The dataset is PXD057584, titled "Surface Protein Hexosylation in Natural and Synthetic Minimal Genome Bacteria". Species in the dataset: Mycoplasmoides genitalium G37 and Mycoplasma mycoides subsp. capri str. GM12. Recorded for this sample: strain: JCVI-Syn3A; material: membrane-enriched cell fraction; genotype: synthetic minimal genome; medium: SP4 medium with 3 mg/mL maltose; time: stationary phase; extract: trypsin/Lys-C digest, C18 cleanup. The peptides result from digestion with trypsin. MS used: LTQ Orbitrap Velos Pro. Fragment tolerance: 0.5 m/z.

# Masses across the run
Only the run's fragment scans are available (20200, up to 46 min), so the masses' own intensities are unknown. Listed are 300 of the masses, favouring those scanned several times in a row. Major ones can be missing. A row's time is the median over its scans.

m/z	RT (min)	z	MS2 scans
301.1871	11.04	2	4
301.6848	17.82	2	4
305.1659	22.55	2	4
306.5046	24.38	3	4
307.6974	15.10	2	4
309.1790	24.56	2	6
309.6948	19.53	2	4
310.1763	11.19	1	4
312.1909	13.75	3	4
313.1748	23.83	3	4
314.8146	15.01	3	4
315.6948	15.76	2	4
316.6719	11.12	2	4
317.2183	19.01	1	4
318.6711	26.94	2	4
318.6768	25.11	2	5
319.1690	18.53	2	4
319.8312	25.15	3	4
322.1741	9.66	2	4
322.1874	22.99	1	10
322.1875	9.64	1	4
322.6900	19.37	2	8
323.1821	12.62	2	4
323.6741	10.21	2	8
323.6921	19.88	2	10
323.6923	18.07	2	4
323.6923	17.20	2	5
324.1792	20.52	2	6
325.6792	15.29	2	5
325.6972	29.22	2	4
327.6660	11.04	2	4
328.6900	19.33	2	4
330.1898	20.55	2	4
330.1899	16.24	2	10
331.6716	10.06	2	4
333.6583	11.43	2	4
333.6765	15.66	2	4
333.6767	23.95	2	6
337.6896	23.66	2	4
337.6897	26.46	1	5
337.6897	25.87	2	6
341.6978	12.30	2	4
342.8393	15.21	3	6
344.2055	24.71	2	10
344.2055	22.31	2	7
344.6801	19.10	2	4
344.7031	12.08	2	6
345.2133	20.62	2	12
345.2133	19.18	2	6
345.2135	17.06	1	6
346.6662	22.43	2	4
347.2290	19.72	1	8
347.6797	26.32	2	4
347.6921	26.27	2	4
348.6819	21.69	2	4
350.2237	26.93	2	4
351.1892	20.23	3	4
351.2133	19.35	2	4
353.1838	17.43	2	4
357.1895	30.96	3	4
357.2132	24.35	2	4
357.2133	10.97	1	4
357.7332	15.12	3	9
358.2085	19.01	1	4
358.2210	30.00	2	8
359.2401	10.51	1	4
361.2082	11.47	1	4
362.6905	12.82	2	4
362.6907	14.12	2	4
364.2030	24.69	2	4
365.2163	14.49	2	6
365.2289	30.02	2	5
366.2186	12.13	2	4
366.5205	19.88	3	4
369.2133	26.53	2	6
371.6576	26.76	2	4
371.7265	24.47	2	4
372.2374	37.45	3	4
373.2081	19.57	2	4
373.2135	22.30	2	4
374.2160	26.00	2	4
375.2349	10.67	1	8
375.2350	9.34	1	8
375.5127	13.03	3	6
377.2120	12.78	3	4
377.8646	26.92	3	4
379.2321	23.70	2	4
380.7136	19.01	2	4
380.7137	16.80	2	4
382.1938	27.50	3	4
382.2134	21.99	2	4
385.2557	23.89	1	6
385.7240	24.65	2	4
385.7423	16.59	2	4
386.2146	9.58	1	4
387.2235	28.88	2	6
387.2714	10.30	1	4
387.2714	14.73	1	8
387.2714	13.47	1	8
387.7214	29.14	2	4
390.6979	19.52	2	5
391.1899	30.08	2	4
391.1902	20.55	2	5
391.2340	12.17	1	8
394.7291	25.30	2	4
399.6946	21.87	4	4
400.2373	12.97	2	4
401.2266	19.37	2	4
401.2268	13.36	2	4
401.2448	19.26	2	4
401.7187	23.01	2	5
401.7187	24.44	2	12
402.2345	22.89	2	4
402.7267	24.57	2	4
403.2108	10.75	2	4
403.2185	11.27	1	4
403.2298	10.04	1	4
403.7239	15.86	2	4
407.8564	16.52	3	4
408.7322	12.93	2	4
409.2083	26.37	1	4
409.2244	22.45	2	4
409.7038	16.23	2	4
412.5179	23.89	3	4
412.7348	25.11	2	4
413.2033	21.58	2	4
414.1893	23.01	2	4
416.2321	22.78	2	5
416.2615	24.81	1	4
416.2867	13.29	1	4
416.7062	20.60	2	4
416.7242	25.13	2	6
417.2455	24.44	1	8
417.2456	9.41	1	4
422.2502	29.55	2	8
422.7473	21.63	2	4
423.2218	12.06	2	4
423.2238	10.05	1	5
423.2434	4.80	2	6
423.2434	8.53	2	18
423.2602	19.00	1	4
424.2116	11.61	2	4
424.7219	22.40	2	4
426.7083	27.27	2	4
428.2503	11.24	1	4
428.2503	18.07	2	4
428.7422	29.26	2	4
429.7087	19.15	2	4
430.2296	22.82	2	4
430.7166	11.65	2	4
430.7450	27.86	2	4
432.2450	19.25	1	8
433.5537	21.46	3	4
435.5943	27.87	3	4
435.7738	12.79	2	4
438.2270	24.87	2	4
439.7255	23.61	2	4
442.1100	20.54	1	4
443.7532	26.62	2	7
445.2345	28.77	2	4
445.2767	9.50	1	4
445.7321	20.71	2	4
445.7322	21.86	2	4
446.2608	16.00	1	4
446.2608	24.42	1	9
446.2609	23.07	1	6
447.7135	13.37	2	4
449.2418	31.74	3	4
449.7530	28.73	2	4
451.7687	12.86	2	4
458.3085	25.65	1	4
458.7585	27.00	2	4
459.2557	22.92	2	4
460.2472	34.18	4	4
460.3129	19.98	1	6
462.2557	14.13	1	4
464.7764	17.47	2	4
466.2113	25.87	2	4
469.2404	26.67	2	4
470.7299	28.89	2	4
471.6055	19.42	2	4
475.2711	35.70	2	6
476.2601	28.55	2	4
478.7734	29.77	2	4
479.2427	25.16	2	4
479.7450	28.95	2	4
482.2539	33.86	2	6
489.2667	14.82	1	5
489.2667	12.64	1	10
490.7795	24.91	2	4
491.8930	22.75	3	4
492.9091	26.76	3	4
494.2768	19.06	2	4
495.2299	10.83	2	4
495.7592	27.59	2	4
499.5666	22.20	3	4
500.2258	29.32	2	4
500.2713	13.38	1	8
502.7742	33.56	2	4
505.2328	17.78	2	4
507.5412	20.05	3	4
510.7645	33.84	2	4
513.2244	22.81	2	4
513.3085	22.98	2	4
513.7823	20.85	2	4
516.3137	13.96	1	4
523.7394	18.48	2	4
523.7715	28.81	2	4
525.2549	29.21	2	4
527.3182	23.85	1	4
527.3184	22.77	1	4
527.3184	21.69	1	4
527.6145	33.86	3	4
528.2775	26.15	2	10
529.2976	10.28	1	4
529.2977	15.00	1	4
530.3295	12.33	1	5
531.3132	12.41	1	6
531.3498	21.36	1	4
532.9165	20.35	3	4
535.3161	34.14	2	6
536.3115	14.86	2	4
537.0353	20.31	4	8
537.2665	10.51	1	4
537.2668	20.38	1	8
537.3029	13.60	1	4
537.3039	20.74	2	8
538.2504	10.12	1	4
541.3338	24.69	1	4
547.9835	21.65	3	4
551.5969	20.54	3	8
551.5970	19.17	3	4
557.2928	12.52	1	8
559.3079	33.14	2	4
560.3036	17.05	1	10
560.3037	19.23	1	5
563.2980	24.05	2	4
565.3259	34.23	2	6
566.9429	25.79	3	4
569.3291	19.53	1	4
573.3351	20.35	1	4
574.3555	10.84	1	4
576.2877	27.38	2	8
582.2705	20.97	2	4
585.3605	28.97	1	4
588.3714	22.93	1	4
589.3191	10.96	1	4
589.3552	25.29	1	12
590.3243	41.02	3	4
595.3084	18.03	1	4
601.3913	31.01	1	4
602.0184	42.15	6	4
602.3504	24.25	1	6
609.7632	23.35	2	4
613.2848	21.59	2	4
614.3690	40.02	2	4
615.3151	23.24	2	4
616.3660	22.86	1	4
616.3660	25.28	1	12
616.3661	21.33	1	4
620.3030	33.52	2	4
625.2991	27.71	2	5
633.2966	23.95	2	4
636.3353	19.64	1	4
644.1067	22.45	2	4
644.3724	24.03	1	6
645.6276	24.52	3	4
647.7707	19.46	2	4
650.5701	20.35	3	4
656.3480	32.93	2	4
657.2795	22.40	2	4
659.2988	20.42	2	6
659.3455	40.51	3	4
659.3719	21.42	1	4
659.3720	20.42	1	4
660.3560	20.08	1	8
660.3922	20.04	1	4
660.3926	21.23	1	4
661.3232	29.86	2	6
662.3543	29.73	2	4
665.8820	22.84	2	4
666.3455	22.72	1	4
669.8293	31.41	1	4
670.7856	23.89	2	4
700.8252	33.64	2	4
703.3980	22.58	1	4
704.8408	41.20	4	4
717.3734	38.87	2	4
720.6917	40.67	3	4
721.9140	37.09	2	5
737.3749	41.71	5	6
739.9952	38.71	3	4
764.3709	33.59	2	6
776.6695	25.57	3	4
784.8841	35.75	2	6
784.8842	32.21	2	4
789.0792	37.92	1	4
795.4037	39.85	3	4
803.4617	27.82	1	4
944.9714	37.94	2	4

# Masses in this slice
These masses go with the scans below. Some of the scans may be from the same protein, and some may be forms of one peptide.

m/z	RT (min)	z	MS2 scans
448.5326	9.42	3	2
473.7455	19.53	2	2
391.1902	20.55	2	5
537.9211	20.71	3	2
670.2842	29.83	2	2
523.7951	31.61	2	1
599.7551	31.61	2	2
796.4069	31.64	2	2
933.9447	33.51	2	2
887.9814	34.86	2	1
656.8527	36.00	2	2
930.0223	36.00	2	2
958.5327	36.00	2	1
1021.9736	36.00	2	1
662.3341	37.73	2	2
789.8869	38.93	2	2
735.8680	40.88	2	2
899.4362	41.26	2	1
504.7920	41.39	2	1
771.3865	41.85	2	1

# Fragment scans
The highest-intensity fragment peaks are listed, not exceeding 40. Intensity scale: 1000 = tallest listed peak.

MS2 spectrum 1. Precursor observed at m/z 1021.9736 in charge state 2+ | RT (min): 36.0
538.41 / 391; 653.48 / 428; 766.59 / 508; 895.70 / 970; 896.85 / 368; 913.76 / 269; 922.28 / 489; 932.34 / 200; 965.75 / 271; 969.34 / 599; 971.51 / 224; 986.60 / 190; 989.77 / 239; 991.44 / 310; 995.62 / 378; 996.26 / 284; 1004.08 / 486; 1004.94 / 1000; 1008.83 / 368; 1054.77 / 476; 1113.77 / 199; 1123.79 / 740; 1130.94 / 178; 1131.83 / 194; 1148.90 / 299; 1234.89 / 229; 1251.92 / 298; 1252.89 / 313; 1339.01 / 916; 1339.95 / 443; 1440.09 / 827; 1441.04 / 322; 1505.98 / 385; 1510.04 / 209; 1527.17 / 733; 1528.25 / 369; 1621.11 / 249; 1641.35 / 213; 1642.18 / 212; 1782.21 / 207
First choice: ISSDNSTSQDIELDYIDK, confident, 99%
Protein: Export membrane family protein (TS59_0520, A0AAE2EIW3, Mycoplasma mycoides)
Ion assignments:
m/z 538.41: y4
m/z 653.48: y5
m/z 766.59: y6
m/z 895.70: y7
m/z 896.85: y7 M+1
m/z 922.28: y16 2+
m/z 965.75: y17 2+
m/z 1008.83: y8
m/z 1123.79: y9
m/z 1130.94: b11-H2O
m/z 1131.83: b11-NH3
m/z 1148.90: b11
m/z 1234.89: y10-NH3
m/z 1251.92: y10
m/z 1339.01: y11
m/z 1339.95: y11 M+1
m/z 1440.09: y12
m/z 1441.04: y12 M+1
m/z 1505.98: b14
m/z 1510.04: y13-NH3
m/z 1527.17: y13
m/z 1528.25: y13 M+1
m/z 1782.21: b16

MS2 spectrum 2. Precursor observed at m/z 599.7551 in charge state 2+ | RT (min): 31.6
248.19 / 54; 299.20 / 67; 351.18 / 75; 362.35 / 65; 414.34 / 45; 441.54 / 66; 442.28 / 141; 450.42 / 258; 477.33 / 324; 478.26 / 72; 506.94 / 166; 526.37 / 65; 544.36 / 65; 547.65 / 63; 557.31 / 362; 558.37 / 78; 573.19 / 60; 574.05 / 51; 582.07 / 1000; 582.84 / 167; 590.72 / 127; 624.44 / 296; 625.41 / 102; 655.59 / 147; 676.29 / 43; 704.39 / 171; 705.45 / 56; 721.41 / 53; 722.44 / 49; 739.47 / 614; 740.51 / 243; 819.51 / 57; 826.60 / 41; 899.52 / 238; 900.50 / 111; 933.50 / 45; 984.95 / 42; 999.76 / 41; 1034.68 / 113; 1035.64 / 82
First choice: EGLC[Carbamidomethyl]DFDNTK, confident, 99%
Protein: Adenylate kinase (adk, Q6MSP5, Mycoplasma mycoides)
Ion assignments:
m/z 248.19: y2
m/z 362.35: y3
m/z 442.28: b4-H2O
m/z 450.42: y7 2+
m/z 477.33: y4
m/z 478.26: y4 M+1
m/z 506.94: y8 2+
m/z 526.37: y9-H2O 2+
m/z 557.31: b5-H2O
m/z 558.37: b5-H2O M+1
m/z 590.72: parent-H2O 2+
m/z 624.44: y5
m/z 625.41: y5 M+1
m/z 704.39: b6-H2O
m/z 705.45: b6-H2O M+1
m/z 721.41: y6-H2O
m/z 739.47: y6
m/z 740.51: y6 M+1
m/z 819.51: b7-H2O
m/z 899.52: y7
m/z 900.50: y7 M+1
m/z 933.50: b8-H2O

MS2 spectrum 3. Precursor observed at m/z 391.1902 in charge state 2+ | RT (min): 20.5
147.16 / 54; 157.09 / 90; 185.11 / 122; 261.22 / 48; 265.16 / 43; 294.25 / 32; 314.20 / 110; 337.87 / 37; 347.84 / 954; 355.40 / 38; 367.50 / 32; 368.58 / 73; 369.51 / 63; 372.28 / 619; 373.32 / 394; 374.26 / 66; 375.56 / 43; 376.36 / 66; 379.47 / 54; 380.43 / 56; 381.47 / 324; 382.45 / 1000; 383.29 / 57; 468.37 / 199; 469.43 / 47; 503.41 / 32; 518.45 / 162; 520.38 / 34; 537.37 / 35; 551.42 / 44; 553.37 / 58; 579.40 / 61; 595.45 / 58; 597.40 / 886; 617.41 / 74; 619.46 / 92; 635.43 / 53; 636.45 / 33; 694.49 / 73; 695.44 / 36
First choice: SPESSFK, confident, 99%
Protein: Export membrane family protein (TS59_0520, A0AAE2EIW3, Mycoplasma mycoides)
Ion assignments:
m/z 147.16: y1
m/z 157.09: a2
m/z 185.11: b2
m/z 294.25: y2
m/z 314.20: b3
m/z 347.84: y6 2+
m/z 381.47: y3
m/z 382.45: parent-H2O 2+
m/z 468.37: y4
m/z 469.43: y4 M+1
m/z 579.40: y5-H2O
m/z 597.40: y5
m/z 617.41: b6-H2O
m/z 635.43: b6
m/z 694.49: y6
m/z 695.44: y6 M+1

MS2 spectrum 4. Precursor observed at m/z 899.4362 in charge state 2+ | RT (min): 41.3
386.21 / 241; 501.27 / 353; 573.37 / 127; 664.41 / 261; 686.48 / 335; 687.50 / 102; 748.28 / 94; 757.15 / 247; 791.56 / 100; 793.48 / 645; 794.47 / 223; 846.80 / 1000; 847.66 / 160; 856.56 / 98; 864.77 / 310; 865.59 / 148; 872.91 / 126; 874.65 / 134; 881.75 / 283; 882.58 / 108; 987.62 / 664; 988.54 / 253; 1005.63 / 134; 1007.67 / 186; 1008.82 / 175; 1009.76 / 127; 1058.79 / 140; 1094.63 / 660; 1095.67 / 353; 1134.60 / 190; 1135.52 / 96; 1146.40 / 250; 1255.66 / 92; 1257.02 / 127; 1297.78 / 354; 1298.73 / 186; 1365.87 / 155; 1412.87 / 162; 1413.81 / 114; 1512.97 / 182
First choice: [Carbamidomethyl]-DIFGTISTIEYDPNR, leaning, 65% or D[Carbamidomethyl]IFGTISTIEYDPNR, doubtful, 5% or none of these, doubtful, 30%
The doubt is over which residue is modified.
Protein: Large ribosomal subunit protein uL2 (rplB, Q6MSM8, Mycoplasma mycoides), if the peptide is right
Ion assignments (top candidate):
m/z 386.21: y3
m/z 501.27: y4
m/z 573.37: b5-H2O
m/z 664.41: y5
m/z 686.48: b6-H2O
m/z 687.50: b6-H2O M+1
m/z 757.15: y13 2+
m/z 791.56: b7
m/z 793.48: y6
m/z 794.47: y6 M+1
m/z 874.65: b8-H2O
m/z 987.62: b9-H2O
m/z 988.54: b9-H2O M+1
m/z 1005.63: b9
m/z 1007.67: y8
m/z 1094.63: y9
m/z 1095.67: y9 M+1
m/z 1134.60: b10
m/z 1135.52: b10 M+1
m/z 1297.78: b11
m/z 1298.73: b11 M+1
m/z 1365.87: y12
m/z 1412.87: b12
m/z 1413.81: b12 M+1
m/z 1512.97: y13

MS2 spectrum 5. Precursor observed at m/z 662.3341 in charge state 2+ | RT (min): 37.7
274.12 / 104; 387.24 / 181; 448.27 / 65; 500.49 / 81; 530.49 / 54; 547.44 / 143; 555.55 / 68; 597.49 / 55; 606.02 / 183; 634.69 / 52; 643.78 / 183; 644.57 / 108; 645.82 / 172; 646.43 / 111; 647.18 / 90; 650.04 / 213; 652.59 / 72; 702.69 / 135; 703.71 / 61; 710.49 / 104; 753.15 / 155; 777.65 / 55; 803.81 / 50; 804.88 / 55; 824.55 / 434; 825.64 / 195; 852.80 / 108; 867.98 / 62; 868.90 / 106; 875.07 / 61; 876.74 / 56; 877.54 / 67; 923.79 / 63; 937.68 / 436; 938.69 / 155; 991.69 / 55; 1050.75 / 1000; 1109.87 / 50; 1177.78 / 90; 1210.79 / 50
First choice: IC[Carbamidomethyl]LINYVDGEK, confident, 99%
Protein: Large ribosomal subunit protein uL2 (rplB, Q6MSM8, Mycoplasma mycoides)
Ion assignments:
m/z 274.12: b2 or y5 2+
m/z 387.24: b3
m/z 448.27: y4
m/z 500.49: b4
m/z 530.49: y5-NH3
m/z 547.44: y5
m/z 597.49: b5-NH3
m/z 606.02: y10 2+
m/z 710.49: y6
m/z 777.65: b6
m/z 824.55: y7
m/z 825.64: y7 M+1
m/z 876.74: b7
m/z 937.68: y8
m/z 938.69: y8 M+1
m/z 991.69: b8
m/z 1050.75: y9
m/z 1177.78: b10
m/z 1210.79: y10

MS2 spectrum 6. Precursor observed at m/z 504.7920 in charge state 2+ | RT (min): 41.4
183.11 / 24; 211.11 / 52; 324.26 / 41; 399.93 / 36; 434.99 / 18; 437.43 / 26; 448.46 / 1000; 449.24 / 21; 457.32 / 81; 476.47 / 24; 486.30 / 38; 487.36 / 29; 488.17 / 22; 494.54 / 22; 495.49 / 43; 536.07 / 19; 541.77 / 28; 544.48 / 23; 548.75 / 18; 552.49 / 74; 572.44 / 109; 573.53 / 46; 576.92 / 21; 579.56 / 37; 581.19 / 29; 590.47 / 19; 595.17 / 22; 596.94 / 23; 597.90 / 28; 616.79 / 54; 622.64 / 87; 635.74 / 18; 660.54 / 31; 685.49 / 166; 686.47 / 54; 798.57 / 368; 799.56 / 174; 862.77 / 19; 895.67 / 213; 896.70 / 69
First choice: LPLIDYFK, confident, 99%
Protein: Adenylate kinase (adk, Q6MSP5, Mycoplasma mycoides)
Ion assignments:
m/z 324.26: b3
m/z 399.93: y6 2+
m/z 437.43: b4
m/z 448.46: y7 2+
m/z 457.32: y3
m/z 552.49: b5
m/z 572.44: y4
m/z 573.53: y4 M+1
m/z 685.49: y5
m/z 686.47: y5 M+1
m/z 798.57: y6
m/z 799.56: y6 M+1
m/z 895.67: y7
m/z 896.70: y7 M+1

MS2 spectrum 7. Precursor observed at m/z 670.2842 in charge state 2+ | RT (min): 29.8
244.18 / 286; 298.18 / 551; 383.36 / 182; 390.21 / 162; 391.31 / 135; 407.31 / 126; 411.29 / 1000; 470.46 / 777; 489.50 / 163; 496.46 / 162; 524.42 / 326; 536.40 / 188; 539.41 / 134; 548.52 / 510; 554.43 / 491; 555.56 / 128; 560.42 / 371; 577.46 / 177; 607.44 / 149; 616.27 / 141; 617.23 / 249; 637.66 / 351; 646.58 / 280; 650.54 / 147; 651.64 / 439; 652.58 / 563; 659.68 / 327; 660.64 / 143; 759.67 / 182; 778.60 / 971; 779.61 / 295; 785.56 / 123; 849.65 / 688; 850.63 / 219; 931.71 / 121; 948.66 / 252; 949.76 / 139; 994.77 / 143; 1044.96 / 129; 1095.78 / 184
First choice: none found

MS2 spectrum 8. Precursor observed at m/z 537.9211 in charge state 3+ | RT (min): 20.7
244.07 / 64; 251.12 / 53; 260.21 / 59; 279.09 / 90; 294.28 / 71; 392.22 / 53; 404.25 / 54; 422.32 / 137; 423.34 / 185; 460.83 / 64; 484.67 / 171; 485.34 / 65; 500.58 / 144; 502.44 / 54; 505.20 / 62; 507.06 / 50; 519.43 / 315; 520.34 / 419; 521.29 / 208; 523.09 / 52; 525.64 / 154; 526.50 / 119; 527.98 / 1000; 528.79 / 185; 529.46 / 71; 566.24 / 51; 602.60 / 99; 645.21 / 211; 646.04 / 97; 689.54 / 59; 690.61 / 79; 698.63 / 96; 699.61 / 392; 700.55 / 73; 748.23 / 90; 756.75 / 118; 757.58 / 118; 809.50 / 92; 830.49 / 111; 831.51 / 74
First choice: no confident match

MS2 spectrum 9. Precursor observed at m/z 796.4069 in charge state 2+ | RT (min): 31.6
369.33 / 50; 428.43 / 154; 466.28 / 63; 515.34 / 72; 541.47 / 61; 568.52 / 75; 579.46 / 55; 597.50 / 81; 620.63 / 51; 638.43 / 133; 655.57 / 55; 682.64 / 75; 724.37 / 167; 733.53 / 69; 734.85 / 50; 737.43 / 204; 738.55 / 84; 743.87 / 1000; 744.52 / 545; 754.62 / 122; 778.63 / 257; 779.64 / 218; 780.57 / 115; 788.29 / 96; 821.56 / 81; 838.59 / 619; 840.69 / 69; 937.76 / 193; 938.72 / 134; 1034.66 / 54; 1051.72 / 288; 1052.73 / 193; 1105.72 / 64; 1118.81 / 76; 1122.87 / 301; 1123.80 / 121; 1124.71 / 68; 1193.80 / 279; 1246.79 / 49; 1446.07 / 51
First choice: IGVEAANVNSYQQAK, confident, 99%
Protein: L-threonine dehydratase catabolic TdcB (ilvA, A0AAE2EHC3, Mycoplasma mycoides)
Ion assignments:
m/z 541.47: b6
m/z 597.50: y11 2+
m/z 620.63: y5-NH3
m/z 638.43: b7-NH3
m/z 655.57: b7
m/z 724.37: y6
m/z 754.62: b8
m/z 821.56: y7-NH3
m/z 838.59: y7
m/z 840.69: a9
m/z 937.76: y8 or b10-H2O
m/z 1034.66: y9-NH3
m/z 1051.72: y9
m/z 1052.73: y9 M+1
m/z 1105.72: y10-NH3
m/z 1118.81: b11
m/z 1122.87: y10
m/z 1123.80: y10 M+1
m/z 1193.80: y11
m/z 1246.79: b12
m/z 1446.07: b14

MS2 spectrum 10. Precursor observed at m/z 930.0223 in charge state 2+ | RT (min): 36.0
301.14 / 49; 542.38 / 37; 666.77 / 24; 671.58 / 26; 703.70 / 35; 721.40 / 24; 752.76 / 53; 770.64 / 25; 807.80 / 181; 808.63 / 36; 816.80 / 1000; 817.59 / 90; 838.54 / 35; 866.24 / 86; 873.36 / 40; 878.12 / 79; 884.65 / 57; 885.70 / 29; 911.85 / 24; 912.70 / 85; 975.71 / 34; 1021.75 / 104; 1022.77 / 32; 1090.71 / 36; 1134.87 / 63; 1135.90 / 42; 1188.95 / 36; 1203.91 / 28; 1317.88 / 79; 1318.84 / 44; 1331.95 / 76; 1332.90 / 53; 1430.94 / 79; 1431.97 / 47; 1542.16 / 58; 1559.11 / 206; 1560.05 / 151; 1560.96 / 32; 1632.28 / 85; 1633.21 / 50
First choice: NIPEGTLLHNVELKPGK, confident, 99%
Protein: Large ribosomal subunit protein uL2 (rplB, Q6MSM8, Mycoplasma mycoides)
Ion assignments:
m/z 542.38: y5
m/z 671.58: y6
m/z 703.70: y13 2+
m/z 752.76: y7-H2O
m/z 770.64: y7
m/z 807.80: y15-H2O 2+
m/z 816.80: y15 2+
m/z 838.54: b8
m/z 873.36: y16 2+
m/z 884.65: y8
m/z 885.70: y8 M+1
m/z 975.71: b9
m/z 1021.75: y9
m/z 1022.77: y9 M+1
m/z 1134.87: y10
m/z 1135.90: y10 M+1
m/z 1188.95: b11
m/z 1317.88: b12
m/z 1318.84: b12 M+1
m/z 1331.95: y12-NH3
m/z 1332.90: y12-NH3 M+1
m/z 1430.94: b13
m/z 1431.97: b13 M+1
m/z 1559.11: b14
m/z 1560.05: b14 M+1
m/z 1632.28: y15
m/z 1633.21: y15 M+1

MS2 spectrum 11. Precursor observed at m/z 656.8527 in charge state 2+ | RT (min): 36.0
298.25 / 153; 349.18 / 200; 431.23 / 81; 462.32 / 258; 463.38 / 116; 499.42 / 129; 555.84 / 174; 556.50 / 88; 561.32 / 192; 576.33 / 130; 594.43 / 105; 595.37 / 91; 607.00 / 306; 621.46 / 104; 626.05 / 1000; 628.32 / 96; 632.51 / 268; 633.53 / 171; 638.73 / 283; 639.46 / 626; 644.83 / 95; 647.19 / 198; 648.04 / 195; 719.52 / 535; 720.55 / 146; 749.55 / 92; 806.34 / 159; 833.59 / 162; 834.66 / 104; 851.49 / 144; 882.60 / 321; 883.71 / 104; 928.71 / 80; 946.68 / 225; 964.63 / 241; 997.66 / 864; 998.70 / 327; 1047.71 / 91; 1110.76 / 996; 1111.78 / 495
First choice: TTIDYSAVLTTK, confident, 99%
Protein: Large ribosomal subunit protein uL2 (rplB, Q6MSM8, Mycoplasma mycoides)
Ion assignments:
m/z 298.25: b3-H2O
m/z 349.18: y3
m/z 431.23: b4
m/z 462.32: y4
m/z 499.42: y9 2+
m/z 555.84: y10 2+
m/z 561.32: y5
m/z 576.33: b5-H2O
m/z 594.43: b5
m/z 632.51: y6
m/z 719.52: y7
m/z 720.55: y7 M+1
m/z 833.59: b8-H2O
m/z 834.66: b8-H2O M+1
m/z 851.49: b8
m/z 882.60: y8
m/z 883.71: y8 M+1
m/z 964.63: b9
m/z 997.66: y9
m/z 998.70: y9 M+1
m/z 1047.71: b10-H2O
m/z 1110.76: y10
m/z 1111.78: y10 M+1

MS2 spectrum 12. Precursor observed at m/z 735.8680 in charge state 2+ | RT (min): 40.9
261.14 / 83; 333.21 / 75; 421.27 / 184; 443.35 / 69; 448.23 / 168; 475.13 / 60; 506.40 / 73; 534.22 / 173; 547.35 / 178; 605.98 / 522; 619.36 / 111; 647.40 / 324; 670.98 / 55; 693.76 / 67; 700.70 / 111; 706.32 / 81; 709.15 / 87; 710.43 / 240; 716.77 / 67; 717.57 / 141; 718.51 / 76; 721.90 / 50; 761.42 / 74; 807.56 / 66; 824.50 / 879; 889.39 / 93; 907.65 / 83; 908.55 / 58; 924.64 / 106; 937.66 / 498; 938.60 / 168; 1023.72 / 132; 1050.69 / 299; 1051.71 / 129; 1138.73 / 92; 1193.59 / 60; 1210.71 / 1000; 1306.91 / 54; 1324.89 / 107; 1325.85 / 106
Compared with scan 5, this peptide measures about 147.07 Da heavier. Recurring here: scan 5's y4, y5, y6, y7, y8, y9, y10 and y10 2+. Moved by the same mass: that scan's b3 to 534.22 (b4 here), b4 to 647.40 (b5 here), b6 to 924.64 (b7 here), b7 to 1023.72 (b8 here), b8 to 1138.73 (b9 here).
First choice: FIC[Carbamidomethyl]LINYVDGEK, confident, 99%
Protein: Large ribosomal subunit protein uL2 (rplB, Q6MSM8, Mycoplasma mycoides)
Ion assignments:
m/z 261.14: b2
m/z 333.21: y3
m/z 421.27: b3
m/z 448.23: y4
m/z 506.40: a4
m/z 534.22: b4
m/z 547.35: y5
m/z 605.98: y10 2+
m/z 619.36: a5
m/z 647.40: b5
m/z 710.43: y6
m/z 761.42: b6
m/z 807.56: y7-NH3
m/z 824.50: y7
m/z 907.65: b7-NH3
m/z 908.55: b7-NH3 M+1
m/z 924.64: b7
m/z 937.66: y8
m/z 938.60: y8 M+1
m/z 1023.72: b8
m/z 1050.69: y9
m/z 1051.71: y9 M+1
m/z 1138.73: b9
m/z 1193.59: y10-NH3
m/z 1210.71: y10
m/z 1324.89: b11
m/z 1325.85: b11 M+1

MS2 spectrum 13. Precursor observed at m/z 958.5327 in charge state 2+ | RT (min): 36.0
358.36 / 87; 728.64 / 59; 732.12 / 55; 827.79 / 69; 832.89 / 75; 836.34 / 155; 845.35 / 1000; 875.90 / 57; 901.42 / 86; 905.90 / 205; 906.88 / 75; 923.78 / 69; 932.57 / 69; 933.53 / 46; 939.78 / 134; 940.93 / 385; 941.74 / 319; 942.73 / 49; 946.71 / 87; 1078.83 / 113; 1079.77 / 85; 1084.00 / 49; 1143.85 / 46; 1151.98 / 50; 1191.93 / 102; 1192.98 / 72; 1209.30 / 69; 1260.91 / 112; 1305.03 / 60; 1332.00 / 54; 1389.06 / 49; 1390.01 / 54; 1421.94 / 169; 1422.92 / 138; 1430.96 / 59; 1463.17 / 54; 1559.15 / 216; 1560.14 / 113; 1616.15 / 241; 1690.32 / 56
First choice: NIPEGTLLHNVELK[Carbamidomethyl]PGK, doubtful, 35% or NIPEGTLLHNVE[Carbamidomethyl]LKPGK, doubtful, 20% or NIPEGTLLHNVELKPGK[Carbamidomethyl], doubtful, 15% or none of these, doubtful, 30%
The doubt is over which residue is modified.
Protein: Large ribosomal subunit protein uL2 (rplB, Q6MSM8, Mycoplasma mycoides), if the peptide is right
Ion assignments (top candidate):
m/z 728.64: y6
m/z 732.12: y13 2+
m/z 827.79: y7
m/z 836.34: y15-H2O 2+
m/z 845.35: y15 2+
m/z 923.78: y8-H2O
m/z 941.74: y8
m/z 942.73: y8 M+1
m/z 1078.83: y9
m/z 1079.77: y9 M+1
m/z 1191.93: y10
m/z 1192.98: y10 M+1
m/z 1305.03: y11
m/z 1389.06: y12-NH3
m/z 1430.96: b13
m/z 1463.17: y13
m/z 1616.15: b14

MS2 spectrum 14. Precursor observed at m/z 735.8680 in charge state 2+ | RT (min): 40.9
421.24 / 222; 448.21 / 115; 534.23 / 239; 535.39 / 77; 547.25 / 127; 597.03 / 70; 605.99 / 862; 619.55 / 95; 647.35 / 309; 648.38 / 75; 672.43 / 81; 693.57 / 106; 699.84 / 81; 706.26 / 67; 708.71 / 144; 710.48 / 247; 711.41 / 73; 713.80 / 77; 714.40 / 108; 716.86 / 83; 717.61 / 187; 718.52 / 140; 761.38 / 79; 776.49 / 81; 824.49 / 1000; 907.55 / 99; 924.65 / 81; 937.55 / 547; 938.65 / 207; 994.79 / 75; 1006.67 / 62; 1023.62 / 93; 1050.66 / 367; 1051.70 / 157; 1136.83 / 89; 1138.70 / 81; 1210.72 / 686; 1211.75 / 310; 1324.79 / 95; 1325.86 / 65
The same precursor as scan 12 and at about the same time. Shared peaks include scan 12's y4, y5, y6, y7, y8, y9, y10 and y10 2+.
First choice: FIC[Carbamidomethyl]LINYVDGEK, confident, 99%
Protein: Large ribosomal subunit protein uL2 (rplB, Q6MSM8, Mycoplasma mycoides)
Ion assignments:
m/z 421.24: b3
m/z 448.21: y4
m/z 534.23: b4
m/z 535.39: b4 M+1
m/z 547.25: y5
m/z 597.03: y10-H2O 2+
m/z 605.99: y10 2+
m/z 619.55: a5
m/z 647.35: b5
m/z 648.38: b5 M+1
m/z 710.48: y6
m/z 711.41: y6 M+1
m/z 761.38: b6
m/z 824.49: y7
m/z 907.55: b7-NH3
m/z 924.65: b7
m/z 937.55: y8
m/z 938.65: y8 M+1
m/z 1006.67: b8-NH3
m/z 1023.62: b8
m/z 1050.66: y9
m/z 1051.70: y9 M+1
m/z 1138.70: b9
m/z 1210.72: y10
m/z 1211.75: y10 M+1
m/z 1324.79: b11
m/z 1325.86: b11 M+1

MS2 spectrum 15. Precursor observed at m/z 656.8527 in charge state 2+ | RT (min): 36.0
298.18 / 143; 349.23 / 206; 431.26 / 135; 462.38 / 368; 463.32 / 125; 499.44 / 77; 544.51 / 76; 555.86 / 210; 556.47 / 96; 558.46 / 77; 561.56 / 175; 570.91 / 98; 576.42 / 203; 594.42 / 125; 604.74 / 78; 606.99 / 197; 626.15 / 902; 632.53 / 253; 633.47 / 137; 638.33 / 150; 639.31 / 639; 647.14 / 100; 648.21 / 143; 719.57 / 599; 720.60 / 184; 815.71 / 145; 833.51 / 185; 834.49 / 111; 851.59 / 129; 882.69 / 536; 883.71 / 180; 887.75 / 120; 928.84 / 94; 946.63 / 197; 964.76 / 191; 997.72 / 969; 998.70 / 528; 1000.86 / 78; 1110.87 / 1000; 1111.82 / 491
The same precursor as scan 11 and at about the same time. Shared peaks include that scan's y4, y5, y6, y7, y8, y9, y9 2+ and y10.
First choice: TTIDYSAVLTTK, confident, 99%
Protein: Large ribosomal subunit protein uL2 (rplB, Q6MSM8, Mycoplasma mycoides)
Ion assignments:
m/z 431.26: b4
m/z 462.38: y4
m/z 463.32: y4 M+1
m/z 499.44: y9 2+
m/z 544.51: y5-NH3
m/z 561.56: y5
m/z 576.42: b5-H2O
m/z 594.42: b5
m/z 632.53: y6
m/z 633.47: y6 M+1
m/z 648.21: parent-H2O 2+
m/z 719.57: y7
m/z 720.60: y7 M+1
m/z 833.51: b8-H2O
m/z 834.49: b8-H2O M+1
m/z 851.59: b8
m/z 882.69: y8
m/z 883.71: y8 M+1
m/z 946.63: b9-H2O
m/z 964.76: b9
m/z 997.72: y9
m/z 998.70: y9 M+1
m/z 1110.87: y10
m/z 1111.82: y10 M+1

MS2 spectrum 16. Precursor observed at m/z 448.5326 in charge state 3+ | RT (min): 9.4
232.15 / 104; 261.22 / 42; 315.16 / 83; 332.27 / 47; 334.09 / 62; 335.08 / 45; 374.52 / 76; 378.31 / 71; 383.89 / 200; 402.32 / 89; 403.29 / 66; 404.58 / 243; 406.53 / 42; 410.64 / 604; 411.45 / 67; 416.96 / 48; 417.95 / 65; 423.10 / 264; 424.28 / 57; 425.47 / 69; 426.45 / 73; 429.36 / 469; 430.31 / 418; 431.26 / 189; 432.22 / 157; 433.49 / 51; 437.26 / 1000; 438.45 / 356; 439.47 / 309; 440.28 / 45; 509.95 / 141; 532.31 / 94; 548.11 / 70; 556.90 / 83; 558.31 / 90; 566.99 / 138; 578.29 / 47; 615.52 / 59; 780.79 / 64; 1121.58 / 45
First choice: NPNDHPHGGGEGR, confident, 99%
Protein: Large ribosomal subunit protein uL2 (rplB, Q6MSM8, Mycoplasma mycoides)
Ion assignments:
m/z 232.15: y2
m/z 378.31: y11 3+
m/z 383.89: y8 2+
m/z 406.53: b7 2+
m/z 410.64: y12 3+
m/z 423.10: b4-H2O
m/z 424.28: b4-H2O M+1
m/z 509.95: y10 2+
m/z 532.31: y6
m/z 556.90: b11 2+
m/z 566.99: y11 2+
m/z 578.29: b5
m/z 615.52: y12 2+

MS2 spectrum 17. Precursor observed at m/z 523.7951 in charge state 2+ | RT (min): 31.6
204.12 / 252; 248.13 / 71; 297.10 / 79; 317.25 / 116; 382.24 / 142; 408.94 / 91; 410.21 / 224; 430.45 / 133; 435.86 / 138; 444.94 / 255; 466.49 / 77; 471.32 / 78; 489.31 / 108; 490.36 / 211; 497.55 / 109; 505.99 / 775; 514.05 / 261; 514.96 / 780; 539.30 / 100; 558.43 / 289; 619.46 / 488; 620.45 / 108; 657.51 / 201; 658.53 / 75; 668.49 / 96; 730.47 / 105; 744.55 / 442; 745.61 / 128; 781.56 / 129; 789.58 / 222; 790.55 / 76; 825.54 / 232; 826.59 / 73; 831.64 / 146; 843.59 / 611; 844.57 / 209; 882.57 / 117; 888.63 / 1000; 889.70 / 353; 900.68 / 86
First choice: SAGSSVQLLGK, confident, 99%
Protein: Large ribosomal subunit protein uL2 (rplB, Q6MSM8, Mycoplasma mycoides)
Ion assignments:
m/z 204.12: y2
m/z 317.25: y3
m/z 430.45: y4
m/z 444.94: y9 2+
m/z 471.32: b6-H2O
m/z 489.31: b6
m/z 514.96: parent-H2O 2+
m/z 558.43: y5
m/z 657.51: y6
m/z 658.53: y6 M+1
m/z 730.47: b8
m/z 744.55: y7
m/z 745.61: y7 M+1
m/z 825.54: b9-H2O
m/z 831.64: y8
m/z 843.59: b9
m/z 844.57: b9 M+1
m/z 882.57: b10-H2O
m/z 888.63: y9
m/z 889.70: y9 M+1
m/z 900.68: b10

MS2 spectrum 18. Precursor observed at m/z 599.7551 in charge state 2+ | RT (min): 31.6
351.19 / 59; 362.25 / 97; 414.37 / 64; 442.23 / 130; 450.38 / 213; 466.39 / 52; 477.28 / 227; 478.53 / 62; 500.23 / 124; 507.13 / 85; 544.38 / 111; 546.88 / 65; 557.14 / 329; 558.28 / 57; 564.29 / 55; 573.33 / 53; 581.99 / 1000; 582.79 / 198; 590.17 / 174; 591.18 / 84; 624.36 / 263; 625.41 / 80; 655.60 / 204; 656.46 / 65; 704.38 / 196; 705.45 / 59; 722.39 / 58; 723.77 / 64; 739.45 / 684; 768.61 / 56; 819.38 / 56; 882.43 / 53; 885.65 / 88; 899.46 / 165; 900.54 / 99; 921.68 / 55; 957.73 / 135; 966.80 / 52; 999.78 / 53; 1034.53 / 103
Same precursor as scan 2 and at about the same time. Shared peaks include scan 2's y3, y4, y5, y6, y7 and y7 2+.
First choice: EGLC[Carbamidomethyl]DFDNTK, confident, 99%
Protein: Adenylate kinase (adk, Q6MSP5, Mycoplasma mycoides)
Ion assignments:
m/z 362.25: y3
m/z 442.23: b4-H2O
m/z 450.38: y7 2+
m/z 477.28: y4
m/z 624.36: y5
m/z 625.41: y5 M+1
m/z 704.38: b6-H2O
m/z 705.45: b6-H2O M+1
m/z 739.45: y6
m/z 819.38: b7-H2O
m/z 882.43: y7-NH3
m/z 899.46: y7
m/z 900.54: y7 M+1
m/z 1034.53: b9-H2O

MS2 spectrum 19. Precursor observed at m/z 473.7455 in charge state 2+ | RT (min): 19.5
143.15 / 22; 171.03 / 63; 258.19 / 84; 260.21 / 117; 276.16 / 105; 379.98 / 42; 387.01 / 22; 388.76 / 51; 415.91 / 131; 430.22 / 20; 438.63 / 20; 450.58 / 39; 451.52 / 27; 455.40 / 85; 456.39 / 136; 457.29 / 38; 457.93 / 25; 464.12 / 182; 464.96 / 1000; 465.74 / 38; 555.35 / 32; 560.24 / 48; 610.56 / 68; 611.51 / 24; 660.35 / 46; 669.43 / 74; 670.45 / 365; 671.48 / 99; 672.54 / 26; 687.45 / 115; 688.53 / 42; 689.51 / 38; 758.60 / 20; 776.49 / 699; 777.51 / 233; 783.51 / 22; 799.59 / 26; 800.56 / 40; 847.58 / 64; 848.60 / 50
First choice: VASENADIK, confident, 99%
Protein: Large ribosomal subunit protein uL2 (rplB, Q6MSM8, Mycoplasma mycoides)
Ion assignments:
m/z 143.15: a2
m/z 171.03: b2
m/z 258.19: b3
m/z 260.21: y2
m/z 388.76: y7 2+
m/z 464.96: parent-H2O 2+
m/z 555.35: b6-NH3
m/z 560.24: y5
m/z 669.43: b7-H2O
m/z 670.45: b7-NH3
m/z 671.48: b7-NH3 M+1
m/z 687.45: b7
m/z 688.53: b7 M+1
m/z 776.49: y7
m/z 777.51: y7 M+1
m/z 783.51: b8-NH3
m/z 800.56: b8
m/z 847.58: y8

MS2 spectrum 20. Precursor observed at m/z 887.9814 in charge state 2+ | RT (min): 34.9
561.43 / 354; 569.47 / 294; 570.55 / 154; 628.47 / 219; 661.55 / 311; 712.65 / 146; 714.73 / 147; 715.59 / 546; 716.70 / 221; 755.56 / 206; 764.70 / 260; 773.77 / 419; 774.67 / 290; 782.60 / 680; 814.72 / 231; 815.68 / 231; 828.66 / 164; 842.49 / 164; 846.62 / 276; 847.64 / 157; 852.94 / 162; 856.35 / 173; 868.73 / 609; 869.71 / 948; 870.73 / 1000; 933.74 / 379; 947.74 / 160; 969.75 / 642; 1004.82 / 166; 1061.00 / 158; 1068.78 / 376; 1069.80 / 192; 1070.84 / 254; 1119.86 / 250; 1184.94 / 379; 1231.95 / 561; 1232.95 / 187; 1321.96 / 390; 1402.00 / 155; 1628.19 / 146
First choice: NILLHNNQISPENIR, confident, 99%
Protein: Export membrane family protein (TS59_0520, A0AAE2EIW3, Mycoplasma mycoides)
Ion assignments:
m/z 628.47: y5
m/z 661.55: y11 2+
m/z 715.59: y6
m/z 716.70: y6 M+1
m/z 828.66: y7
m/z 947.74: b8
m/z 1061.00: b9
m/z 1070.84: y9
m/z 1119.86: a10
m/z 1184.94: y10
m/z 1321.96: y11

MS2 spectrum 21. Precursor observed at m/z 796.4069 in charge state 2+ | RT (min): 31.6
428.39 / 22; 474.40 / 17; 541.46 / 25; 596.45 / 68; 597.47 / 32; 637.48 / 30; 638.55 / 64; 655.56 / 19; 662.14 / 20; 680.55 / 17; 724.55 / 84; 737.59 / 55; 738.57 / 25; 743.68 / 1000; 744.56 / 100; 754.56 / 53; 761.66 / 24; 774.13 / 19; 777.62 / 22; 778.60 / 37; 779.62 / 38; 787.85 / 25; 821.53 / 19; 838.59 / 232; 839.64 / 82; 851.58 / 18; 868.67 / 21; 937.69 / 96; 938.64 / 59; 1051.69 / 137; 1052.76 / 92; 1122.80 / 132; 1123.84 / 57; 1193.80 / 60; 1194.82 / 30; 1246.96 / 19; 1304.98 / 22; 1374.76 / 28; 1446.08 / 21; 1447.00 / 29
The same precursor as scan 9 and at about the same time. Recurring here: scan 9's b6, b7, b8, y6, y7, y9, y10 and y11.
First choice: IGVEAANVNSYQQAK, confident, 99%
Protein: L-threonine dehydratase catabolic TdcB (ilvA, A0AAE2EHC3, Mycoplasma mycoides)
Ion assignments:
m/z 474.40: y4
m/z 541.46: b6
m/z 638.55: b7-NH3
m/z 655.56: b7
m/z 662.14: y12 2+
m/z 724.55: y6
m/z 737.59: b8-NH3
m/z 738.57: b8-NH3 M+1
m/z 754.56: b8
m/z 821.53: y7-NH3
m/z 838.59: y7
m/z 839.64: y7 M+1
m/z 851.58: b9-NH3
m/z 868.67: b9
m/z 937.69: y8
m/z 1051.69: y9
m/z 1052.76: y9 M+1
m/z 1122.80: y10
m/z 1123.84: y10 M+1
m/z 1193.80: y11
m/z 1194.82: y11 M+1
m/z 1374.76: b13

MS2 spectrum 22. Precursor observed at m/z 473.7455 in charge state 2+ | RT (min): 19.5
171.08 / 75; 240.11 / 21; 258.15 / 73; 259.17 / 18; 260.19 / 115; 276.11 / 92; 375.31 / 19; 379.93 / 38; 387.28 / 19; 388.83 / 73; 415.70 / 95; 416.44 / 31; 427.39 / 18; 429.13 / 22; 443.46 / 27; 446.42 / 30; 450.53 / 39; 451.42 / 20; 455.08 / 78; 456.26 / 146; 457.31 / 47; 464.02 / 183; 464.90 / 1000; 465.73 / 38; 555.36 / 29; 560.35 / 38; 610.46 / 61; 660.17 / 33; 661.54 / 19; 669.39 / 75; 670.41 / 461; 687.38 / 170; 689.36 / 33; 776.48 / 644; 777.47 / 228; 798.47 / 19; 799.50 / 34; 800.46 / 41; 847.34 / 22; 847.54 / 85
Same precursor as scan 19 and at about the same time. Recurring here: scan 19's b3, b7, b8, y2, y5, y7, y7 2+ and y8.
First choice: VASENADIK, confident, 99%
Protein: Large ribosomal subunit protein uL2 (rplB, Q6MSM8, Mycoplasma mycoides)
Ion assignments:
m/z 171.08: b2
m/z 240.11: b3-H2O
m/z 258.15: b3
m/z 260.19: y2
m/z 375.31: y3
m/z 387.28: b4
m/z 388.83: y7 2+
m/z 415.70: y8-H2O 2+ or y8-NH3 2+
m/z 446.42: y4
m/z 464.90: parent-H2O 2+
m/z 555.36: b6-NH3
m/z 560.35: y5
m/z 669.39: b7-H2O
m/z 687.38: b7
m/z 689.36: y6
m/z 776.48: y7
m/z 777.47: y7 M+1
m/z 800.46: b8
m/z 847.54: y8

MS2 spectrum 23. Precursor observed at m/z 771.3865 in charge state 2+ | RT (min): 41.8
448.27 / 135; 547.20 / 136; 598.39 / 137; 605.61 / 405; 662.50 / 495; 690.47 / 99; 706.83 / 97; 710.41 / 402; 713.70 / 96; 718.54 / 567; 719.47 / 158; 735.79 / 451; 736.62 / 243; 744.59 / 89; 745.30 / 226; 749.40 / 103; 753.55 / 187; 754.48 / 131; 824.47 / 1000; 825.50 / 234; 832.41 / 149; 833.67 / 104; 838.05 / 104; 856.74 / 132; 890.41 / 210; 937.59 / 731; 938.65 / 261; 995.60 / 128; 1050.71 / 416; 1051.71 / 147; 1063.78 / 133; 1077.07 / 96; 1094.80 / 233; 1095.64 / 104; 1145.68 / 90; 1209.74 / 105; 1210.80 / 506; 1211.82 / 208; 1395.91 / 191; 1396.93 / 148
Compared with scan 12, this peptide measures about 71.04 Da heavier. Shared peaks include that scan's y4, y5, y6, y7, y8, y9 and y10. Moved by the same mass: scan 12's b4 to 605.61 (b5 here), b5 to 718.54 (b6 here), b6 to 832.41 (b7 here), b7 to 995.60 (b8 here), b8 to 1094.80 (b9 here).
First choice: AFIC[Carbamidomethyl]LINYVDGEK, confident, 99%
Protein: Large ribosomal subunit protein uL2 (rplB, Q6MSM8, Mycoplasma mycoides)
Ion assignments:
m/z 448.27: y4
m/z 547.20: y5
m/z 605.61: b5
m/z 662.50: y11 2+
m/z 710.41: y6
m/z 718.54: b6
m/z 719.47: b6 M+1
m/z 735.79: y12 2+
m/z 824.47: y7
m/z 825.50: y7 M+1
m/z 832.41: b7
m/z 937.59: y8
m/z 938.65: y8 M+1
m/z 995.60: b8
m/z 1050.71: y9
m/z 1051.71: y9 M+1
m/z 1094.80: b9
m/z 1095.64: b9 M+1
m/z 1209.74: b10
m/z 1210.80: y10
m/z 1211.82: y10 M+1
m/z 1395.91: b12
m/z 1396.93: b12 M+1

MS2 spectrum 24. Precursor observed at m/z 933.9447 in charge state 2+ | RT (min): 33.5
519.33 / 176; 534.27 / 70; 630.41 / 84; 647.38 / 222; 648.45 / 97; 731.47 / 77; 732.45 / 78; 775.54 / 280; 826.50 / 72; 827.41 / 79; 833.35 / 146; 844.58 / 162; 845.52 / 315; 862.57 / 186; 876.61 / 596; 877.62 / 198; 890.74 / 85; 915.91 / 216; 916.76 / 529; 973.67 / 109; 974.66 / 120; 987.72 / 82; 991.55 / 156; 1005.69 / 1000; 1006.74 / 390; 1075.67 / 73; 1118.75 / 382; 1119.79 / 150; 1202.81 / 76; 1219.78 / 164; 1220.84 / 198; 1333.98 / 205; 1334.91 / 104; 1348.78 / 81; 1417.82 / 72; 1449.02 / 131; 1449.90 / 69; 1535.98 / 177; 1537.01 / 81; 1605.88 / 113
First choice: SPFSDNTIETQQSGLSR, confident, 99%
Protein: Export membrane family protein (TS59_0520, A0AAE2EIW3, Mycoplasma mycoides)
Ion assignments:
m/z 519.33: y5
m/z 534.27: b5
m/z 630.41: b6-H2O
m/z 647.38: y6
m/z 648.45: b6
m/z 731.47: b7-H2O
m/z 732.45: b7-NH3
m/z 775.54: y7
m/z 844.58: b8-H2O
m/z 845.52: b8-NH3
m/z 862.57: b8
m/z 876.61: y8
m/z 877.62: y8 M+1
m/z 890.74: y16 2+
m/z 973.67: b9-H2O
m/z 974.66: b9-NH3
m/z 987.72: y9-H2O
m/z 991.55: b9
m/z 1005.69: y9
m/z 1006.74: y9 M+1
m/z 1075.67: b10-NH3
m/z 1118.75: y10
m/z 1119.79: y10 M+1
m/z 1219.78: y11
m/z 1220.84: b11
m/z 1333.98: y12
m/z 1334.91: y12 M+1
m/z 1348.78: b12
m/z 1417.82: b13-H2O
m/z 1449.02: y13
m/z 1449.90: y13 M+1
m/z 1535.98: y14
m/z 1537.01: y14 M+1
m/z 1605.88: b15

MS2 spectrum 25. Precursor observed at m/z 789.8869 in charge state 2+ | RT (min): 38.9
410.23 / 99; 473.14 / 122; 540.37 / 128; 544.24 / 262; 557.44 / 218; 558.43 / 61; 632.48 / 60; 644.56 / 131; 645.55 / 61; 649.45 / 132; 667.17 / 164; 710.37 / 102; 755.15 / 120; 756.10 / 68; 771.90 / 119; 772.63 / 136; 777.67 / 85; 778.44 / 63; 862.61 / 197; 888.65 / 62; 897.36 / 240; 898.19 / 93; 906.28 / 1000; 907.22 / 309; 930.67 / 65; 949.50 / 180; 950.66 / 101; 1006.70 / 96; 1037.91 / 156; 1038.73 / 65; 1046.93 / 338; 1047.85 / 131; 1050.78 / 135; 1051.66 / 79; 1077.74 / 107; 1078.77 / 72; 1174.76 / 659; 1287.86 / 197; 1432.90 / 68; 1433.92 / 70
First choice: ADDLSAEQ[Deamidated]VFNQIK, doubtful, 35% or none of these, leaning, 65%
Protein: Adenylate kinase (adk, Q6MSP5, Mycoplasma mycoides), if the peptide is right
Ion assignments:
m/z 632.48: y5-NH3
m/z 649.45: y5
m/z 930.67: b9
m/z 1006.70: y8
m/z 1077.74: y9 or b10
m/z 1174.76: b11-NH3
m/z 1432.90: b13
m/z 1433.92: b13 M+1

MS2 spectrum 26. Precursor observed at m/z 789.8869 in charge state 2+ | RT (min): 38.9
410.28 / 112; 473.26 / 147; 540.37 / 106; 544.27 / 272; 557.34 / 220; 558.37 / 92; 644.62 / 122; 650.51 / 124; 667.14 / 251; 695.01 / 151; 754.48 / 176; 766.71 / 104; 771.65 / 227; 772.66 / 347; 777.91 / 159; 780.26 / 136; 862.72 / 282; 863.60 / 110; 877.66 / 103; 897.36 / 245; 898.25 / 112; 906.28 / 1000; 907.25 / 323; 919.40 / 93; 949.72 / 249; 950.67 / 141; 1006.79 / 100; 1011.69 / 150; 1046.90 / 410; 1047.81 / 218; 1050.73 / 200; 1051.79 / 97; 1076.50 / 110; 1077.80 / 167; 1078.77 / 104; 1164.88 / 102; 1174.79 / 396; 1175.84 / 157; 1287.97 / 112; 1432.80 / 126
First choice: ADDLSAEQVFNQ[Deamidated]IK, tentative, 45% or ADDLSAEQVFN[Deamidated]QIK, tentative, 40% or none of these, doubtful, 15%
The doubt is over which residue is modified.
Protein: Adenylate kinase (adk, Q6MSP5, Mycoplasma mycoides)
Ion assignments (top candidate):
m/z 650.51: y5
m/z 754.48: y13 2+
m/z 877.66: y7
m/z 1006.79: y8
m/z 1076.50: b10
m/z 1077.80: y9
m/z 1078.77: y9 M+1
m/z 1164.88: y10
m/z 1432.80: b13

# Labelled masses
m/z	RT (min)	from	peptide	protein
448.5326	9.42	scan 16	NPNDHPHGGGEGR	rplB
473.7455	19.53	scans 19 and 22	VASENADIK	rplB
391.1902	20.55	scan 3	SPESSFK	Export membrane family protein (A0AAE2EIW3)
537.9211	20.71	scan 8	unknown	-
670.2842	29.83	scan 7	unknown	-
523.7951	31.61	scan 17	SAGSSVQLLGK	rplB
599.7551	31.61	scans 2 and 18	EGLC[Carbamidomethyl]DFDNTK	adk
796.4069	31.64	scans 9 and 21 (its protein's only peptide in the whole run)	IGVEAANVNSYQQAK	ilvA (rests on one peptide)
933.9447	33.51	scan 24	SPFSDNTIETQQSGLSR	Export membrane family protein (A0AAE2EIW3)
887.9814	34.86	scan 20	NILLHNNQISPENIR	Export membrane family protein (A0AAE2EIW3)
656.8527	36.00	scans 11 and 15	TTIDYSAVLTTK	rplB
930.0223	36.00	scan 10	NIPEGTLLHNVELKPGK	rplB
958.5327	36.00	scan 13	NIPEGTLLHNVELK[Carbamidomethyl]PGK (only a guess)	rplB, if the peptide is right
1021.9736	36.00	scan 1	ISSDNSTSQDIELDYIDK	Export membrane family protein (A0AAE2EIW3)
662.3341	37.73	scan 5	IC[Carbamidomethyl]LINYVDGEK	rplB
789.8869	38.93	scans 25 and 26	ADDLSAEQVFNQ[Deamidated]IK (site uncertain)	adk
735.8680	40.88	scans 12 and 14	FIC[Carbamidomethyl]LINYVDGEK	rplB
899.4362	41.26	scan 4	[Carbamidomethyl]-DIFGTISTIEYDPNR (uncertain)	rplB, if the peptide is right
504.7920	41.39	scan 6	LPLIDYFK	adk
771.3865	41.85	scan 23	AFIC[Carbamidomethyl]LINYVDGEK	rplB

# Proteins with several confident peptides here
- Scans 1, 3, 20 and 24: 4 peptides of Export membrane family protein (TS59_0520, A0AAE2EIW3, Mycoplasma mycoides). These scans cover residues 83-99, 382-399, 437-451 and 600-606 of its 1384 residues.
- Scans 2, 6, 18 and 26: 3 peptides of Adenylate kinase (adk, Q6MSP5, Mycoplasma mycoides). These scans cover residues 145-154, 178-185 and 195-208 of its 213 residues. Scan 25 may belong here too.
- Scans 5, 10, 11, 12, 14, 15, 16, 17, 19, 22 and 23: 8 peptides of Large ribosomal subunit protein uL2 (rplB, Q6MSM8, Mycoplasma mycoides). These scans cover residues 17-28, 91-103, 119-127, 136-152, 159-169 and 230-242 of its 282 residues. Scans 4 and 13 may belong here too.